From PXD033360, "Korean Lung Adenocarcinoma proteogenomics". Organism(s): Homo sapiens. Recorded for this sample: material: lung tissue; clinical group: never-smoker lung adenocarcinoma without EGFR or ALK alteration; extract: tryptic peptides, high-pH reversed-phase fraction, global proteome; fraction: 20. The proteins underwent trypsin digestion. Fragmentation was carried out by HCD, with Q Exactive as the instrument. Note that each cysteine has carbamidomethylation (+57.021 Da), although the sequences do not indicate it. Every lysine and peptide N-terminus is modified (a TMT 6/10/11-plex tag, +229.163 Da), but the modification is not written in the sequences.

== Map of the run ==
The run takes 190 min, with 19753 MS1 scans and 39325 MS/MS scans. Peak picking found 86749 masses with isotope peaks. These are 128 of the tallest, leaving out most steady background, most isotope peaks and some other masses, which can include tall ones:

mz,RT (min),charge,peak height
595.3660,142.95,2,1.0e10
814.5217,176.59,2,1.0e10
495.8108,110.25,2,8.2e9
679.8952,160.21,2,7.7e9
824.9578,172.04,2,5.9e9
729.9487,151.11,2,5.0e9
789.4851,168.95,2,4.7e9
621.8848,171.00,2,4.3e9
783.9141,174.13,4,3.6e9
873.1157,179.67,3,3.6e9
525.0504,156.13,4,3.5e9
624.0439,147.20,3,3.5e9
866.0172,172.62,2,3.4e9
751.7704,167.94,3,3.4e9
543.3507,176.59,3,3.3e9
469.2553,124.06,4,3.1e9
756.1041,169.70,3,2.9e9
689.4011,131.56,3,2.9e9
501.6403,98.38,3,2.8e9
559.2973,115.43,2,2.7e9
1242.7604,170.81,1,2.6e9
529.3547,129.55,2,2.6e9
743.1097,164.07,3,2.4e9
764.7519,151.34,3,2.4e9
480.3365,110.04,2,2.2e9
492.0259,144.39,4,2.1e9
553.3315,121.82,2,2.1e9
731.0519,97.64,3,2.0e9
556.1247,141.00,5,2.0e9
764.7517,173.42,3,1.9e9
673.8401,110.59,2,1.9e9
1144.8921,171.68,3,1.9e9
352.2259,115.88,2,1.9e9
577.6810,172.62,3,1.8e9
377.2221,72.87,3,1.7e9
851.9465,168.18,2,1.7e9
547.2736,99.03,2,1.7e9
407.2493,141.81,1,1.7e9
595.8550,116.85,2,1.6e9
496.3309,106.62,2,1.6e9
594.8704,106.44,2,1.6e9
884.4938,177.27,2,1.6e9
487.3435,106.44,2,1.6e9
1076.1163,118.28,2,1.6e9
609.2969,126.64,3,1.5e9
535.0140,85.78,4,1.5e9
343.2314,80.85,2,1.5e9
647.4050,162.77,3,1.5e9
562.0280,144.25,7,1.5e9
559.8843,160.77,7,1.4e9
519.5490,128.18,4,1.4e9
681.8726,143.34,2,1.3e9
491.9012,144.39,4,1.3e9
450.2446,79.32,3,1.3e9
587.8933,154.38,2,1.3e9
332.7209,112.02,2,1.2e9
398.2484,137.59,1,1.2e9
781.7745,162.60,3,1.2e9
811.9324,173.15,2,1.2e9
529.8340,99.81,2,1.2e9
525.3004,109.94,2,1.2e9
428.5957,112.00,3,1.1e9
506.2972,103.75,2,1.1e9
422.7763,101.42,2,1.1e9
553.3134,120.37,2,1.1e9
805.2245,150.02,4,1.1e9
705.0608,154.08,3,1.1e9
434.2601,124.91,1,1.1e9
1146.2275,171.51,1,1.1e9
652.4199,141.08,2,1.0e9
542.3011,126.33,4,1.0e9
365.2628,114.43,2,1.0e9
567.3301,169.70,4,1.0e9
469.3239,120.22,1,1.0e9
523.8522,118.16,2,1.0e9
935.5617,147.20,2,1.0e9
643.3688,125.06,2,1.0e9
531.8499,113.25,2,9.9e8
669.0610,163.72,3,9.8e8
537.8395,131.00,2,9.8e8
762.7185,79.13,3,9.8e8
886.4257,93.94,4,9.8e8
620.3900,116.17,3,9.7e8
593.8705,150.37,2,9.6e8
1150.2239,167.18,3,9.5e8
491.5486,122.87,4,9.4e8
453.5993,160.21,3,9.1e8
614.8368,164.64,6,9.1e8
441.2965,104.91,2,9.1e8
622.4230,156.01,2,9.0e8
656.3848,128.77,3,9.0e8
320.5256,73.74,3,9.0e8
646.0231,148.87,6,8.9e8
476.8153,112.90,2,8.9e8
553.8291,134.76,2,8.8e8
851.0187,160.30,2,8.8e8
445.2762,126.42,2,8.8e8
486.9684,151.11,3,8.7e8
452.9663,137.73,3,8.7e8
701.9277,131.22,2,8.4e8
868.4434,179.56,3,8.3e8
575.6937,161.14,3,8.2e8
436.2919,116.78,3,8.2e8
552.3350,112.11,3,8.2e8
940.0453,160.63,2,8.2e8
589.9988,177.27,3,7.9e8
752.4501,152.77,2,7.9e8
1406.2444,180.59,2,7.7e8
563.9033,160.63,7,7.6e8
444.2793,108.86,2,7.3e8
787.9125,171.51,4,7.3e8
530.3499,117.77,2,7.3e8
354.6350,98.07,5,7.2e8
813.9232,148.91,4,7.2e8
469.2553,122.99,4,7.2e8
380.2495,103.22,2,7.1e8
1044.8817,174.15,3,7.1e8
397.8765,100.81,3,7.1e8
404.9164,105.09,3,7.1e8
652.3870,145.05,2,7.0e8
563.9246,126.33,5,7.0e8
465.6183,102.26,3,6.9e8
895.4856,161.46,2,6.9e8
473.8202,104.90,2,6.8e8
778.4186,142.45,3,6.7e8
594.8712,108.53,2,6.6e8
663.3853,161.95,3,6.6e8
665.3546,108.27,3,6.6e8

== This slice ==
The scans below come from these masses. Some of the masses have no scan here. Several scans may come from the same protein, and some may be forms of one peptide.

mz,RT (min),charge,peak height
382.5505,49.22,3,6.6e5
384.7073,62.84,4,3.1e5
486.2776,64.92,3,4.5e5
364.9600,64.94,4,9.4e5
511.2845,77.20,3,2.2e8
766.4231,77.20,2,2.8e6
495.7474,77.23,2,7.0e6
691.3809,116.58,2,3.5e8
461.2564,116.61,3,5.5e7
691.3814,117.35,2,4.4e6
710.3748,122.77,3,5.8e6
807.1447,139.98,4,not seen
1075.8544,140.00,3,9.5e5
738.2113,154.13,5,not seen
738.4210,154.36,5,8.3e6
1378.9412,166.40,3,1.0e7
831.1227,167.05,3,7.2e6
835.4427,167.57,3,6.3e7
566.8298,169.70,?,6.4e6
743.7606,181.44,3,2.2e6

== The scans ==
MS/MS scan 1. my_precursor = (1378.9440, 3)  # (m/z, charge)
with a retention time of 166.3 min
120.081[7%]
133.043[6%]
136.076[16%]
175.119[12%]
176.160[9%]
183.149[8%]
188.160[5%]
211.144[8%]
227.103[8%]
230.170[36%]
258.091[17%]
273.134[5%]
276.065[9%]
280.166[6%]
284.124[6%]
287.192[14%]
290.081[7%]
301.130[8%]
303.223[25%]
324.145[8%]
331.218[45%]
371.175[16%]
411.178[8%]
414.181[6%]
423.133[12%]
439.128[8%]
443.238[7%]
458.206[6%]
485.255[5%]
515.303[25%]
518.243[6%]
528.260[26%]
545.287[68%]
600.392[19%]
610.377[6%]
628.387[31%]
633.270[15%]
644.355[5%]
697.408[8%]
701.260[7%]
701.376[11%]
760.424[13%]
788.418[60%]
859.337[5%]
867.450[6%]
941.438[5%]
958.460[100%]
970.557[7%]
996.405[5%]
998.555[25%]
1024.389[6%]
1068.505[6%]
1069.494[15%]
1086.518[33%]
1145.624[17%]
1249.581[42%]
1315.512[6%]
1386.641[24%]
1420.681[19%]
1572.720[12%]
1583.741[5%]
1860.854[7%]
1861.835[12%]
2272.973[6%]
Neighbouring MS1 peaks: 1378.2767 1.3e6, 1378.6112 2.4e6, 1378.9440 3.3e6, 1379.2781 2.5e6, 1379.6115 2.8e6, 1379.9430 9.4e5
Matched peaks:
120.081	imm. F
133.043	imm. C(cam)
136.076	imm. Y
175.119	y1
183.149	PL-CO internal
211.144	PL internal
227.103	PE internal
230.170	tag ion
258.091	CP internal
273.134	HY-CO internal
276.065	CD internal
284.124	PEG internal
290.081	CE internal
301.130	HY internal
303.223	a1
324.145	WH internal
331.218	b1
371.175	ICP internal
414.181	PCGV internal
423.133	FCD internal
439.128	CDY internal
458.206	PSIC internal
515.303	b3
518.243	CPLF internal
528.260	y4-NH3
545.287	y4
600.392	a4
610.377	b4-H2O
628.387	b4
633.270	PLFCD internal
644.355	y5
701.260	PEGQCE internal
701.376	y6
760.424	a5
788.418	b5
941.438	y8-NH3
958.460	y8
970.557	a7
998.555	b7
1069.494	y9-NH3
1086.518	y9
1145.624	b8
1249.581	y10
1386.641	y11
1420.681	b10
1572.720	y12
1583.741	b11
1860.854	b13
2272.973	y18
Candidate peptides:
1. TPSICPLFCDYYNPEGQCEWHYQPCGVPCLR selected as M+2 (0.95)

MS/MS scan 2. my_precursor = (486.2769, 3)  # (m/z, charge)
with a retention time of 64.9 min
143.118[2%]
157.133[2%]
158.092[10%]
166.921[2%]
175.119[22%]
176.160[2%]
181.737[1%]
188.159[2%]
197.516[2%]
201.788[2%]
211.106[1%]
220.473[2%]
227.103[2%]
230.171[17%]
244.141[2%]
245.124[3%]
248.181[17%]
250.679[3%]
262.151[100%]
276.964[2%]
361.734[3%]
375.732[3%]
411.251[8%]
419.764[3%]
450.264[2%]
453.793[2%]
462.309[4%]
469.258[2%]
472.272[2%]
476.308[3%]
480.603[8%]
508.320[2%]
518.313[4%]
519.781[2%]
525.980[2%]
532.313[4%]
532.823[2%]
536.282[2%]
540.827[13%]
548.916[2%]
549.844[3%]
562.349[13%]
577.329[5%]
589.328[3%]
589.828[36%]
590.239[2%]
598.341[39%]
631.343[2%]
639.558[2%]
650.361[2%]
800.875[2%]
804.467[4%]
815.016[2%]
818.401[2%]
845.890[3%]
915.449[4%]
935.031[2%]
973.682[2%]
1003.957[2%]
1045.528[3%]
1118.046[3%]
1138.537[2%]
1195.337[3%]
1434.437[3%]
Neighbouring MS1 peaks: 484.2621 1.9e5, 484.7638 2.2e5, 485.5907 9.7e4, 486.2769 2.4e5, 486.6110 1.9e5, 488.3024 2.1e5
Matched peaks:
158.092	y1-NH3
175.119	y1
230.171	tag ion
244.141	y2-H2O
245.124	y2-NH3
262.151	y2
375.732	b5-NH3^2
411.251	b6-NH3^2
419.764	b6^2
476.308	b7^2
480.603	p-NH3^3
532.313	b8-NH3^2
536.282	y10^2
540.827	b8^2
589.828	b9-NH3^2
598.341	b9^2
818.401	y8
915.449	y9
Candidate peptides:
1. RRPGAALEDSR (0.99)

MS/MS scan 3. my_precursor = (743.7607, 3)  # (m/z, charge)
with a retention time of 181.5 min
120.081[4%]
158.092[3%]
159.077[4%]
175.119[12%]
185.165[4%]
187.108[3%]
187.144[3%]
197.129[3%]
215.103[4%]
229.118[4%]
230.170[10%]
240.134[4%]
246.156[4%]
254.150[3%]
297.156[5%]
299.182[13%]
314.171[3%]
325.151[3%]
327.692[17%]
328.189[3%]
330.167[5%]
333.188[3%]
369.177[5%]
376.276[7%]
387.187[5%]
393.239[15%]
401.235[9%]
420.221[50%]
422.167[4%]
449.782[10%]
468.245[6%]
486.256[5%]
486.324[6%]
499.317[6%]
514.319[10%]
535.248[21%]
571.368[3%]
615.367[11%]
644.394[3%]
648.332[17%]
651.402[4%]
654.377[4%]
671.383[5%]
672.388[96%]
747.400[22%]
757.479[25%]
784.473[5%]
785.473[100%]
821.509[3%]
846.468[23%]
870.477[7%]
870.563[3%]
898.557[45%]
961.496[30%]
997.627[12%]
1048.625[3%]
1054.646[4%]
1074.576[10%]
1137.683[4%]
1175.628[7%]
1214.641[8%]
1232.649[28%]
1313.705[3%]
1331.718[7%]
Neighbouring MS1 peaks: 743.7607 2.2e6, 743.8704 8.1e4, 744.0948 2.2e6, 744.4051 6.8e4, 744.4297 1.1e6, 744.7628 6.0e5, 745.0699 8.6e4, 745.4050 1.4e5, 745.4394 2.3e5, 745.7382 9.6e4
Matched peaks:
158.092	y1-NH3
159.077	TG internal
175.119	y1
187.108	DV-CO internal
215.103	DV internal
229.118	LD internal
230.170	tag ion
246.156	y2
314.171	DVV internal
328.189	LDV internal
330.167	TLD internal
333.188	y3
387.187	GTLD internal
401.235	b3
420.221	y4
486.324	a4
514.319	b4
535.248	y5
615.367	b5
644.394	a6
648.332	y6
654.377	b6-H2O
672.388	b6
747.400	y7
757.479	a7
785.473	b7
846.468	y8
870.563	a8
898.557	b8
961.496	y9
997.627	b9
1054.646	b10
1074.576	y10
1137.683	b11-H2O
1175.628	y11
1214.641	y12-H2O
1232.649	y12
1313.705	y13-H2O
1331.718	y13
Candidate peptides:
1. GGGLTGLLVGTLDVVLDSSAR (0.99)

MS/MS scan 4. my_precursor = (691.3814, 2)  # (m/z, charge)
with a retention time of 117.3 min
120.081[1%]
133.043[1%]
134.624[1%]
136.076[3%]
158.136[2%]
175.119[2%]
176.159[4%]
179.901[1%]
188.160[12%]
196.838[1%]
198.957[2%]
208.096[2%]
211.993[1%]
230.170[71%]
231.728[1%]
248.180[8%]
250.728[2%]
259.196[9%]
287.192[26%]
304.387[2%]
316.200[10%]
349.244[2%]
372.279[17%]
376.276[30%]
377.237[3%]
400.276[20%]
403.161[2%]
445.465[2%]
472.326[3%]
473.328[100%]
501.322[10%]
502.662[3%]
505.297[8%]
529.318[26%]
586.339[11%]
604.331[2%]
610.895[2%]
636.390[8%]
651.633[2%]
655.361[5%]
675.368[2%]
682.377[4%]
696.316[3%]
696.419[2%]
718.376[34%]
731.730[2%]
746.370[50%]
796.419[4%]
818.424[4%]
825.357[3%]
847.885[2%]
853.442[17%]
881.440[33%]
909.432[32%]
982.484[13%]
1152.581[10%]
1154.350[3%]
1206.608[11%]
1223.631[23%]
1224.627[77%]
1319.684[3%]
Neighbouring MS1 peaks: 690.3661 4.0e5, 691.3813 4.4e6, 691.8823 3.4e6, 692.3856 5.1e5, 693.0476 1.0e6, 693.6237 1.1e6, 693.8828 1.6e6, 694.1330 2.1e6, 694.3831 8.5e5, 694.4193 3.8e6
Matched peaks:
133.043	imm. C(cam)
136.076	imm. Y
230.170	tag ion
259.196	a1
287.192	b1
372.279	a2
376.276	y1
400.276	b2
473.328	y2
501.322	a3
529.318	b3
586.339	b4
636.390	y3
682.377	p-H2O^2
718.376	a5
746.370	b5
796.419	y4
853.442	y5
881.440	a6
909.432	b6
982.484	y6
Candidate peptides:
1. GLEGCYPK (0.99)

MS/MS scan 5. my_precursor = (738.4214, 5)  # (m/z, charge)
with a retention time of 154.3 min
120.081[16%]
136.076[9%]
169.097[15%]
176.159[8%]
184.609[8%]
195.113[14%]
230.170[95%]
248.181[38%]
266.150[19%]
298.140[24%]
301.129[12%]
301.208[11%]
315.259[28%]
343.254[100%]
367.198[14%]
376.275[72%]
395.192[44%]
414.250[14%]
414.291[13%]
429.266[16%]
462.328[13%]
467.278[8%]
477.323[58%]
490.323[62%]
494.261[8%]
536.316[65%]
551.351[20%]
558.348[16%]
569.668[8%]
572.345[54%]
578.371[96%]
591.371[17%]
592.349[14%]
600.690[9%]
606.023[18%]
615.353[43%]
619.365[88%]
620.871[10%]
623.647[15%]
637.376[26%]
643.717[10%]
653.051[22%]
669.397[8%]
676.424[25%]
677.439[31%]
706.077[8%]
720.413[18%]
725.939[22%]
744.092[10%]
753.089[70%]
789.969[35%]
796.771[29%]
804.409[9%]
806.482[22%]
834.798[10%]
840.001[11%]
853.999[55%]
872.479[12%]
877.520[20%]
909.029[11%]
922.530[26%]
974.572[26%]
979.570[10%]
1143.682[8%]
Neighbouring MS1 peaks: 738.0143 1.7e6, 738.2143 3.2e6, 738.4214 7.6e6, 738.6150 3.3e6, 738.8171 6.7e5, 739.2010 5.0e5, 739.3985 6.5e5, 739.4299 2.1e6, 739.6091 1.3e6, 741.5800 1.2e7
Matched peaks:
169.097	PA internal
195.113	PP internal
230.170	tag ion
266.150	PPA internal
298.140	PAE internal
301.129	WN internal
301.208	b1
376.275	y1
395.192	PPAE internal
414.250	b9^3
414.291	b2
467.278	b6^2
477.323	y2
494.261	PPAEV internal
536.316	y8^2
551.351	b3
569.668	b13^3
572.345	b8^2
578.371	y3
615.353	b14^3
620.871	b9^2
653.051	b15^3
669.397	b10^2
677.439	y4
725.939	b11^2
753.089	b17^3
789.969	b12^2
796.771	b18^3
806.482	y5
853.999	b13^2
872.479	b20^3
877.520	y6
922.530	b14^2
974.572	y7
1143.682	b8
Candidate peptides:
1. ALHPREPLPPIQQHIWNMLNPPAEVTTK selected as M+2 (0.80)
2. ALHPREPLPPIQQHIWN[Deamidated]MLNPPAEVTTK selected as M+1 (0.05)
A deamidated peptide is hard to tell from a heavier isotope of the unmodified one.

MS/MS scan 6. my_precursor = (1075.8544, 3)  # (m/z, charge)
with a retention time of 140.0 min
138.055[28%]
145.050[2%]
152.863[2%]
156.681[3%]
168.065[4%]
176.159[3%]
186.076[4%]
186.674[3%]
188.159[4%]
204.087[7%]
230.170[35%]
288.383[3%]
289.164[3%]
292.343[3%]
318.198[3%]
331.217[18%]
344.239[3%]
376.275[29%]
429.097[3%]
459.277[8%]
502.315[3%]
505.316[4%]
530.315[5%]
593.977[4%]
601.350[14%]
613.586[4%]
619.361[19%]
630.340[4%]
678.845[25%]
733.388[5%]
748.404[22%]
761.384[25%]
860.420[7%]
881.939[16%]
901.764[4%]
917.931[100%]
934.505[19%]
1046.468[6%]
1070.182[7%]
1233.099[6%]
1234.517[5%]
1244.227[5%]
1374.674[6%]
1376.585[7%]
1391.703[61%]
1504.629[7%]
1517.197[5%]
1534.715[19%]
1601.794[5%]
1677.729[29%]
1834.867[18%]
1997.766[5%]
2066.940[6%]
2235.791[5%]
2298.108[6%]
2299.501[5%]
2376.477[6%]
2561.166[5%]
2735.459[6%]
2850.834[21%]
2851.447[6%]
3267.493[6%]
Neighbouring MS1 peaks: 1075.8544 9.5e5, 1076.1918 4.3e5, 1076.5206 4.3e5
Matched peaks:
230.170	tag ion
331.217	b1
376.275	y1
459.277	b2
502.315	a3
505.316	y2
530.315	b3
601.350	b4
619.361	y3
678.845	b10^2
733.388	a5
748.404	y4
761.384	b5
860.420	b13^2
917.931	b14^2
934.505	y6
1046.468	b16^2
1070.182	p-NH3^3
1233.099	y19^2
1374.674	y10-NH3
1391.703	y10
1834.867	b14
Candidate peptides:
1. TQAACPNIRN[Deamidated]SFEDPCSLSVENEK (0.80)
2. TQAACPN[Deamidated]IRNSFEDPCSLSVENEK (0.15)
These differ only in where the modification sits.

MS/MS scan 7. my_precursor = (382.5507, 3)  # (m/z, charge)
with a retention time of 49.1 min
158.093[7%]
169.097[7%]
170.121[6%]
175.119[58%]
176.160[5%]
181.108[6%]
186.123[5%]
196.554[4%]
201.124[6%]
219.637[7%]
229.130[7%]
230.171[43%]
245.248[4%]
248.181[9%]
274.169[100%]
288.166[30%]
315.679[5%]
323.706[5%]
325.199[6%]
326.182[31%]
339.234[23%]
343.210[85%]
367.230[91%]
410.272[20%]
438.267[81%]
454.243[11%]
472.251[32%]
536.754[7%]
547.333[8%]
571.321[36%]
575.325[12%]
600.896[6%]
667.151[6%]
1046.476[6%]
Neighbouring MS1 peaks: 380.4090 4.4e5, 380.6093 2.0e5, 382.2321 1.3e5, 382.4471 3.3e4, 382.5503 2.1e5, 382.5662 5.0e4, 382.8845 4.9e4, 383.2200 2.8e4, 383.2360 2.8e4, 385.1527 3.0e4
Matched peaks:
158.093	y1-NH3
169.097	PA internal
175.119	y1
219.637	b2^2
229.130	y2-NH3
230.171	tag ion
288.166	b3^2
325.199	y3-H2O
326.182	y3-NH3
339.234	a1
343.210	y3
367.230	b1
410.272	a2
438.267	b2
454.243	y4-H2O
472.251	y4
547.333	a3
571.321	y5
575.325	b3
Candidate peptides:
1. HAHVEPAR (0.99)

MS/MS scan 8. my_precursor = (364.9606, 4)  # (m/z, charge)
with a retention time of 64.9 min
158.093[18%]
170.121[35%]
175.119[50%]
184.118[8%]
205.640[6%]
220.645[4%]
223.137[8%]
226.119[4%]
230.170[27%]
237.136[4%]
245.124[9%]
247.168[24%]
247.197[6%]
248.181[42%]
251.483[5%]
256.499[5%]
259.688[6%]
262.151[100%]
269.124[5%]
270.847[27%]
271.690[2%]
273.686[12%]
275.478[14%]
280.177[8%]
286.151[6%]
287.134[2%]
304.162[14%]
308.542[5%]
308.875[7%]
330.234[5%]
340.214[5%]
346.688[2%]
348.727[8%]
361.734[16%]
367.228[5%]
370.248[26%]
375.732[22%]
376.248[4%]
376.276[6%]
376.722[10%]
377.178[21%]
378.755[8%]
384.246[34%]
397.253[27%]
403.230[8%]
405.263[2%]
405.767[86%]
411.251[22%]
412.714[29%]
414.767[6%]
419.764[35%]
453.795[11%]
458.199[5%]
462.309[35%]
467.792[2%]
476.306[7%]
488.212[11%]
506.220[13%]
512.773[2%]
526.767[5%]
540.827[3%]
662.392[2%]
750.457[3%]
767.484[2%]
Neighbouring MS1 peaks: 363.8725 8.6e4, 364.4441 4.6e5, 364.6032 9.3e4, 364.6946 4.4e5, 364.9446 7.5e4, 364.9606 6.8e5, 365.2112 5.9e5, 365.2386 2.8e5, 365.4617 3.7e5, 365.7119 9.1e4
Same neutral mass as scan 2, at another charge and at about the same time. The peaks in common include scan 2's b6^2, b7^2, b8^2, y1 and y2.
Matched peaks:
158.093	y1-NH3
175.119	y1
226.119	PGA internal
230.170	tag ion
245.124	y2-NH3
256.499	b5^3
262.151	y2
271.690	b2^2
280.177	b6^3
340.214	b4-NH3^2
348.727	b4^2
375.732	b5-NH3^2
377.178	y3
384.246	b5^2
411.251	b6-NH3^2
419.764	b6^2
467.792	b7-NH3^2
476.306	b7^2
488.212	y4-H2O
506.220	y4
540.827	b8^2
750.457	b5-NH3
767.484	b5
Candidate peptides:
1. RRPGAALEDSR (0.99)

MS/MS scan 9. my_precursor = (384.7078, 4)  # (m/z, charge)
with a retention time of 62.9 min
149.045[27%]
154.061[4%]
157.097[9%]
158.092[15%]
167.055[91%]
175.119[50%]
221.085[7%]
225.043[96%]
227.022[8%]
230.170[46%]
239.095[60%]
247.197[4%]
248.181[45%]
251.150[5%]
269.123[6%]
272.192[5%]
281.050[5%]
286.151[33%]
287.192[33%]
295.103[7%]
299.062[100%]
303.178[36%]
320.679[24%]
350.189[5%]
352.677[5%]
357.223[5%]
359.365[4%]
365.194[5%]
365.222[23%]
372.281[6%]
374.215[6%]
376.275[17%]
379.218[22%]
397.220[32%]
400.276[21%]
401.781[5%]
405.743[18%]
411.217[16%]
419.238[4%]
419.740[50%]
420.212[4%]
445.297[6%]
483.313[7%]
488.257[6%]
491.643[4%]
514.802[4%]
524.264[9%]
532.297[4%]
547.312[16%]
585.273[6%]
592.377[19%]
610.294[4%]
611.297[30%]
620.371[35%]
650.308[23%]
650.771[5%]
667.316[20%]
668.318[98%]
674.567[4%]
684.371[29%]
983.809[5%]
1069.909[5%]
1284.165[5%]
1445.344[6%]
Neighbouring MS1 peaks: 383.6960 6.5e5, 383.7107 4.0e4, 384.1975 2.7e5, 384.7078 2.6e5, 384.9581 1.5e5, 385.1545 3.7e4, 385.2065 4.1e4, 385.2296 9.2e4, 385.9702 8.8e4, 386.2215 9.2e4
Matched peaks:
158.092	y1-NH3
175.119	y1
230.170	tag ion
286.151	y2-NH3
287.192	b1
303.178	y2
350.189	b7^3
365.194	HLN internal
372.281	a2
374.215	y3
400.276	b2
411.217	b5^2
483.313	b3-CH4SO
488.257	y4
547.312	b3
585.273	y5-NH3
620.371	b4-CH4SO
684.371	b4
Candidate peptides:
1. GLM[Oxidation]HHLNNAQR (0.99)

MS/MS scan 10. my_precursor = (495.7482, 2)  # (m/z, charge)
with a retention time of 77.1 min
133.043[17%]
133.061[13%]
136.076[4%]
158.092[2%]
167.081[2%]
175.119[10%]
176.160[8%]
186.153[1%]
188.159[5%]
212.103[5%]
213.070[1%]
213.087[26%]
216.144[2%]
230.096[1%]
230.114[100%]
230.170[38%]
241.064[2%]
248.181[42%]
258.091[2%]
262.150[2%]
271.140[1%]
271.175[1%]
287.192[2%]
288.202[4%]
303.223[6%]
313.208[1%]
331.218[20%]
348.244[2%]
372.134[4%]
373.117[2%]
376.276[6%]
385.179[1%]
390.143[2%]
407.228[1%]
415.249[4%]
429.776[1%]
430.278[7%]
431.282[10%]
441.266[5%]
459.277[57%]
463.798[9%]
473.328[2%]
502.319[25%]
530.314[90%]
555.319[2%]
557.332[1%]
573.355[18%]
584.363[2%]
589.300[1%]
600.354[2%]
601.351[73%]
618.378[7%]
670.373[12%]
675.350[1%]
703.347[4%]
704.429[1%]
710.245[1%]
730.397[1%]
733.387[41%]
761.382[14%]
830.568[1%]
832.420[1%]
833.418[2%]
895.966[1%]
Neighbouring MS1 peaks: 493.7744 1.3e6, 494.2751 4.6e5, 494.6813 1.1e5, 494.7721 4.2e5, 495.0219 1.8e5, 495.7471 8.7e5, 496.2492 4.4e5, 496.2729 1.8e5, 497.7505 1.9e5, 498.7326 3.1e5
Matched peaks:
133.043	imm. C(cam)
133.061	y1
212.103	y2-H2O
213.087	y2-NH3
230.096	CP-CO internal
230.114	y2
230.170	tag ion
258.091	CP internal
271.140	QAA internal
303.223	a1
331.218	b1
372.134	y3-H2O
373.117	y3-NH3
390.143	y3
431.282	a2
441.266	b2-H2O
459.277	b2
502.319	a3
530.314	b3
573.355	a4
601.351	b4
733.387	a5
761.382	b5
Candidate peptides:
1. TQAACPN (0.99)

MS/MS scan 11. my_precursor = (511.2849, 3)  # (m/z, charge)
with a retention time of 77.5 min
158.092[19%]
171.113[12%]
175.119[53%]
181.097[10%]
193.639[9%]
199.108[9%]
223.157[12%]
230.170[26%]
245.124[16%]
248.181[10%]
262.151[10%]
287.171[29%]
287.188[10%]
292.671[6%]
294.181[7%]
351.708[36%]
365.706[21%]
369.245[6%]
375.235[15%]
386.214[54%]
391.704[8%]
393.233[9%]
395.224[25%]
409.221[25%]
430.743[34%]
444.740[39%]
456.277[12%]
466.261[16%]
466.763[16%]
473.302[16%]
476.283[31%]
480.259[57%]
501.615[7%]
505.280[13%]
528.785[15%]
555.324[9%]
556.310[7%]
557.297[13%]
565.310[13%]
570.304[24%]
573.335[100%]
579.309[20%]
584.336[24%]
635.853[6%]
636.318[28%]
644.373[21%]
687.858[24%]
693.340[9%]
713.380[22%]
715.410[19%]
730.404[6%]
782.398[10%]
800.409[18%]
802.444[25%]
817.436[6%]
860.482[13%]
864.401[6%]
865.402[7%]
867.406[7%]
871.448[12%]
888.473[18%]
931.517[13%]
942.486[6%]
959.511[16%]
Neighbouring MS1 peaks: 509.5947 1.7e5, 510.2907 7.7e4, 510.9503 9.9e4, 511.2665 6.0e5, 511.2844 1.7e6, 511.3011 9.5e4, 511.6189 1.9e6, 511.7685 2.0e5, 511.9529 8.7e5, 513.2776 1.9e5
Matched peaks:
158.092	y1-NH3
171.113	PT-CO internal
175.119	y1
181.097	PT-H2O internal
193.639	b1^2
199.108	PT internal
230.170	tag ion
245.124	y2-NH3
262.151	y2
287.171	y5^2
292.671	b3-NH3^2
365.706	b4^2
375.235	y3
409.221	b5^2
444.740	b6^2
456.277	b2-NH3
473.302	b2
476.283	y4
480.259	b7^2
505.280	p-H2O^3
528.785	b8^2
555.324	y5-H2O
556.310	y5-NH3
570.304	b9-H2O^2
573.335	y5
579.309	b9^2
584.336	b3-NH3
635.853	b10^2
644.373	y6
713.380	b4-NH3
715.410	y7
730.404	b4
800.409	b5-NH3
802.444	y8
817.436	b5
860.482	a6
871.448	b6-NH3
888.473	b6
931.517	a7
942.486	b7-NH3
959.511	b7
Candidate peptides:
1. RSQESAAPTLSR (0.99)

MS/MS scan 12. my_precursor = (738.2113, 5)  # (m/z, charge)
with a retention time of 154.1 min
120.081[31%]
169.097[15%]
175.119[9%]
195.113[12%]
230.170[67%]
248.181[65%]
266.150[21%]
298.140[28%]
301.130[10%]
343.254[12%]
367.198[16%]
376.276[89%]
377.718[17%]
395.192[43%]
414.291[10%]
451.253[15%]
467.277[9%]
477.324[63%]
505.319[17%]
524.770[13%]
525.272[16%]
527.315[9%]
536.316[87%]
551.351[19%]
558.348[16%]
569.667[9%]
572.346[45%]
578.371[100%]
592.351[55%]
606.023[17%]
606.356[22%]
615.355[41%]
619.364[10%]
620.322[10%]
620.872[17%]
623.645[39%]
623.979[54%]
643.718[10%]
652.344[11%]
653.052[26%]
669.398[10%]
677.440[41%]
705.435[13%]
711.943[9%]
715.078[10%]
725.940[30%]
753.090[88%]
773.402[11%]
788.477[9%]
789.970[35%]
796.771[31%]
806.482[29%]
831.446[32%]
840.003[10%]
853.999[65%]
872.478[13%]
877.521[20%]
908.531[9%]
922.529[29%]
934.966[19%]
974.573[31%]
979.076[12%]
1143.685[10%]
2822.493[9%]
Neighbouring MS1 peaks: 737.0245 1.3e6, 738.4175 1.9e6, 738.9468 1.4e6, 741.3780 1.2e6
Matched peaks:
169.097	PA internal
195.113	PP internal
230.170	tag ion
266.150	PPA internal
298.140	PAE internal
376.276	y1
395.192	PPAE internal
414.291	b2
467.277	b6^2
477.324	y2
527.315	y8-H2O^2
536.316	y8^2
551.351	b3
569.667	b13^3
572.346	b8^2
578.371	y3
615.355	b14^3
620.872	b9^2
653.052	b15^3
669.398	b10^2
677.440	y4
715.078	b16^3
725.940	b11^2
788.477	y5-H2O
789.970	b12^2
806.482	y5
853.999	b13^2
877.521	y6
922.529	b14^2
974.573	y7
979.076	b15^2
1143.685	b8
Candidate peptides:
1. ALHPREPLPPIQQHIWN[Deamidated]MLNPPAEVTTK (0.40)
2. ALHPREPLPPIQQHIWNMLN[Deamidated]PPAEVTTK (0.30)
3. ALHPREPLPPIQQHIWNMLNPPAEVTTK selected as M+1 (0.20)
A deamidated peptide is hard to tell from a heavier isotope of the unmodified one.

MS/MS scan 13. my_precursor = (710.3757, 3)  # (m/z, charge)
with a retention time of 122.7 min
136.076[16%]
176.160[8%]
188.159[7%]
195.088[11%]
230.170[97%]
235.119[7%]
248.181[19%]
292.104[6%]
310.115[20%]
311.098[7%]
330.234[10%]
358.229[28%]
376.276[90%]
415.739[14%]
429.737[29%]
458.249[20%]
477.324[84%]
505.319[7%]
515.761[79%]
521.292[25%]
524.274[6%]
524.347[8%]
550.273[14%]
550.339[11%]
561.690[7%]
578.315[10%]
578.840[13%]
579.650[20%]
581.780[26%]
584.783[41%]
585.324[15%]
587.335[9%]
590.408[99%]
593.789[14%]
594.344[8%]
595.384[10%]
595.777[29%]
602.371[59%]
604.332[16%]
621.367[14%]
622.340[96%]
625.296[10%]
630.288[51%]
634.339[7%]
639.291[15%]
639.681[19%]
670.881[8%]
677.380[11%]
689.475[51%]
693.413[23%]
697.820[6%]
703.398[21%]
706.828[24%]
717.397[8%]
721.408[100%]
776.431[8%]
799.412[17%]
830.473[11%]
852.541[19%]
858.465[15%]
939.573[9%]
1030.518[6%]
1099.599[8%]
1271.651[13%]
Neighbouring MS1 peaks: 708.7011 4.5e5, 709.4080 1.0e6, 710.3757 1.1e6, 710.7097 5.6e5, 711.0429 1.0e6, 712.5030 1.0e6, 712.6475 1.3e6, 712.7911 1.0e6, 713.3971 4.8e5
Matched peaks:
136.076	imm. Y
195.088	HG internal
230.170	tag ion
310.115	HGD internal
330.234	a1
358.229	b1
376.276	y1
429.737	b5^2
458.249	b6^2
477.324	y2
515.761	b7^2
521.292	b2
590.408	y3
594.344	a3
595.777	b8^2
604.332	b3-H2O
622.340	b3
630.288	b9-H2O^2
639.291	b9^2
689.475	y4
693.413	a4
703.398	b4-H2O
721.408	b4
830.473	a5
852.541	y5
858.465	b5
939.573	y6
1030.518	b7
1099.599	y7
1271.651	y9
Candidate peptides:
1. QYTVHGDCSYVLTK (0.99)

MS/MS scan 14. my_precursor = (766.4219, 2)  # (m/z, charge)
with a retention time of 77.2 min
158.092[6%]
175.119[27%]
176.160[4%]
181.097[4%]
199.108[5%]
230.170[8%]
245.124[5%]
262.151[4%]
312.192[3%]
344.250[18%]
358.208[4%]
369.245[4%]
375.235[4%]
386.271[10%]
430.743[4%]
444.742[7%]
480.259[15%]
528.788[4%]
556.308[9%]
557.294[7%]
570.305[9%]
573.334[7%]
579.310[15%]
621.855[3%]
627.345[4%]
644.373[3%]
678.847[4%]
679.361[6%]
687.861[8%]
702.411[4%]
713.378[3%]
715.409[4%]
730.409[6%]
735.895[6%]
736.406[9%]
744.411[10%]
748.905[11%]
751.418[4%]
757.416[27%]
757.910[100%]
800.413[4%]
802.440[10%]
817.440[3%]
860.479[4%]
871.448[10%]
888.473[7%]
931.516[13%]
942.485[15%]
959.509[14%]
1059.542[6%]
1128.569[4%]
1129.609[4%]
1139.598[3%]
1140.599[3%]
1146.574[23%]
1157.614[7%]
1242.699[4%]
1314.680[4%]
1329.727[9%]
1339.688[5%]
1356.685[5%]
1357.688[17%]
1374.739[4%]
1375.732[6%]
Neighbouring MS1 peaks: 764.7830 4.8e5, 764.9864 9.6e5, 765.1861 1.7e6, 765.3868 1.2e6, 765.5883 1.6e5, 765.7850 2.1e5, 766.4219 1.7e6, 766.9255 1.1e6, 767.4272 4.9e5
The same neutral mass as scan 11, at another charge and at about the same time. Recurring here: scan 11's b9^2, y1, y2, y3, y5, y6, y7 and y8.
Matched peaks:
158.092	y1-NH3
175.119	y1
181.097	PT-H2O internal
199.108	PT internal
230.170	tag ion
245.124	y2-NH3
262.151	y2
312.192	PTL internal
358.208	y7^2
375.235	y3
386.271	b1
444.742	b6^2
480.259	b7^2
528.788	b8^2
556.308	y5-NH3
570.305	b9-H2O^2
573.334	y5
579.310	b9^2
627.345	y6-NH3
644.373	y6
679.361	b11^2
702.411	a4
713.378	b4-NH3
715.409	y7
730.409	b4
757.416	p-H2O^2
757.910	p-NH3^2
800.413	b5-NH3
802.440	y8
817.440	b5
860.479	a6
871.448	b6-NH3
888.473	b6
931.516	a7
942.485	b7-NH3
959.509	b7
1059.542	y10
1128.569	y11-H2O
1129.609	a9
1139.598	b9-H2O
1140.599	b9-H2O isotope
1146.574	y11
1157.614	b9
Candidate peptides:
1. RSQESAAPTLSR (0.99)

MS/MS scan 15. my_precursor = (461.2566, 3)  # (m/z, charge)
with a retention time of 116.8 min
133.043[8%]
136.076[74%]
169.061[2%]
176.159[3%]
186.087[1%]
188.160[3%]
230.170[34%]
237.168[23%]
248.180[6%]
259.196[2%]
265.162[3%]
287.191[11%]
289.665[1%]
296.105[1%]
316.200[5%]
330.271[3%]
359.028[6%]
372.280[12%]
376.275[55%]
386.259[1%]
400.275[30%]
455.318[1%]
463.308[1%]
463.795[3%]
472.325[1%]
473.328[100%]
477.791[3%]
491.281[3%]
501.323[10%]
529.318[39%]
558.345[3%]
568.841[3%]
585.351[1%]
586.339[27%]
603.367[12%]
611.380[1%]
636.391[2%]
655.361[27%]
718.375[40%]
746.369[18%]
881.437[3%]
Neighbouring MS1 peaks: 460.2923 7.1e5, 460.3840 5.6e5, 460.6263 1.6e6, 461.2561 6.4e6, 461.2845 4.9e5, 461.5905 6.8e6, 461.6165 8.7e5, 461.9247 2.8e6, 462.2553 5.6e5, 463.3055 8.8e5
The same neutral mass as scan 4, in a different charge state. Recurring here: that scan's b1, b2, b3, b4, b5, y1, y2 and y3.
Matched peaks:
133.043	imm. C(cam)
136.076	imm. Y
230.170	tag ion
237.168	y2^2
259.196	a1
287.191	b1
372.280	a2
376.275	y1
400.275	b2
455.318	y2-H2O
473.328	y2
501.323	a3
529.318	b3
558.345	a4
586.339	b4
636.391	y3
718.375	a5
746.369	b5
Candidate peptides:
1. GLEGCYPK (0.99)

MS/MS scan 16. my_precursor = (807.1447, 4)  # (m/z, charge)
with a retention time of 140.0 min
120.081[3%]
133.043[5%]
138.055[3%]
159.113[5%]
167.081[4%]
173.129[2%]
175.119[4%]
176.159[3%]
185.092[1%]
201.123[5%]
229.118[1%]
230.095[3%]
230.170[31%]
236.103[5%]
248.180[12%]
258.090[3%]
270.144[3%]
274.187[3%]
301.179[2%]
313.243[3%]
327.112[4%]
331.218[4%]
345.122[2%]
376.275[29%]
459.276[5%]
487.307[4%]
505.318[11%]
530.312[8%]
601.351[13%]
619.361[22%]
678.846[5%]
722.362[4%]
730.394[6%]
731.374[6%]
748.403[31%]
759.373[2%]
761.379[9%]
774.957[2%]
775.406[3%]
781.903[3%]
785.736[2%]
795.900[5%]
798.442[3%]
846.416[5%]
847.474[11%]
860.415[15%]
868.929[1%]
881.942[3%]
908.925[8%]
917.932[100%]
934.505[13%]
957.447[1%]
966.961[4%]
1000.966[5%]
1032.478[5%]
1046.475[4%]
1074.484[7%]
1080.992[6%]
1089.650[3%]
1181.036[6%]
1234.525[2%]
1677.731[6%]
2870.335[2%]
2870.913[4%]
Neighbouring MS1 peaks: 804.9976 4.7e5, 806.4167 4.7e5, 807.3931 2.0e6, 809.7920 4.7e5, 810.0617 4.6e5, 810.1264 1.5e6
Relative to scan 10, the neutral mass is about 2235.07 Da heavier. Shared peaks include scan 10's b1, b2, b3, b4 and b5.
Matched peaks:
120.081	imm. F
133.043	imm. C(cam)
173.129	SL-CO internal
201.123	SL internal
229.118	VE internal
230.095	CP-CO internal
230.170	tag ion
258.090	CP internal
301.179	y3-H2O^2
327.112	PCS-H2O internal
331.218	b1
345.122	PCS internal
376.275	y1
459.276	b2
487.307	y2-H2O
505.318	y2
530.312	b3
601.351	b4
619.361	y3
678.846	b10^2
722.362	b11^2
730.394	y4-H2O
731.374	y4-NH3
748.403	y4
761.379	b5
795.900	b12^2
847.474	y5
860.415	b13^2
908.925	b14-H2O^2
917.932	b14^2
934.505	y6
957.447	b15-H2O^2
1046.475	b16^2
1080.992	b17-H2O^2
1181.036	b19-H2O^2
Candidate peptides:
1. TQAACPNIRN[Deamidated]SFEDPCSLSVENEK (0.65)
2. TQAACPN[Deamidated]IRNSFEDPCSLSVENEK (0.30)
These differ only in where the modification sits.

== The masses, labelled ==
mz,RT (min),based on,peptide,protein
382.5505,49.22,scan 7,HAHVEPAR,MUC5AC
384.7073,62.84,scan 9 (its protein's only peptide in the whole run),GLM[Oxidation]HHLNNAQR,MEF2D (rests on one peptide)
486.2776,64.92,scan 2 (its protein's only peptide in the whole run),RRPGAALEDSR,RABEP2 (rests on one peptide)
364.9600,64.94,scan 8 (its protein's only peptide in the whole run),RRPGAALEDSR,RABEP2 (rests on one peptide)
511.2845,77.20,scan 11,RSQESAAPTLSR,MUC5AC
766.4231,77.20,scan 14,RSQESAAPTLSR,MUC5AC
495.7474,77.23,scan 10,TQAACPN,MUC5AC
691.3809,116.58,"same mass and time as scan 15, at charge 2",GLEGCYPK,MUC5AC (or a close relative)
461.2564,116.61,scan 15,GLEGCYPK,MUC5AC (or a close relative)
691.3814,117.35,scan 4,GLEGCYPK,MUC5AC (or a close relative)
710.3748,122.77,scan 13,QYTVHGDCSYVLTK,MUC5AC
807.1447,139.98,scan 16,TQAACPNIRN[Deamidated]SFEDPCSLSVENEK (site uncertain),MUC5AC
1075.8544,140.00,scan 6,TQAACPNIRN[Deamidated]SFEDPCSLSVENEK (site uncertain),MUC5AC
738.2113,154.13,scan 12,ALHPREPLPPIQQHIWN[Deamidated]MLNPPAEVTTK (uncertain),XRCC5
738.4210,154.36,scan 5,ALHPREPLPPIQQHIWNMLNPPAEVTTK selected as M+2 (uncertain),XRCC5
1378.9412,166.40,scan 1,TPSICPLFCDYYNPEGQCEWHYQPCGVPCLR selected as M+2,MUC5AC
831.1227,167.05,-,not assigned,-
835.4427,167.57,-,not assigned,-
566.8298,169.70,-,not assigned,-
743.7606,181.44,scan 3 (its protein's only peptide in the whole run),GGGLTGLLVGTLDVVLDSSAR,TBC1D9B (rests on one peptide)

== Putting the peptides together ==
- Scans 1, 4, 6, 7, 10, 11, 13, 14, 15 and 16: 7 peptides of Mucin-5AC (MUC5AC, P98088). These scans cover residues 124-135, 449-462, 602-625, 1107-1114, 1157-1187 and 1202-1209 of its 5654 residues. 1 of the peptides could also come from a close relative.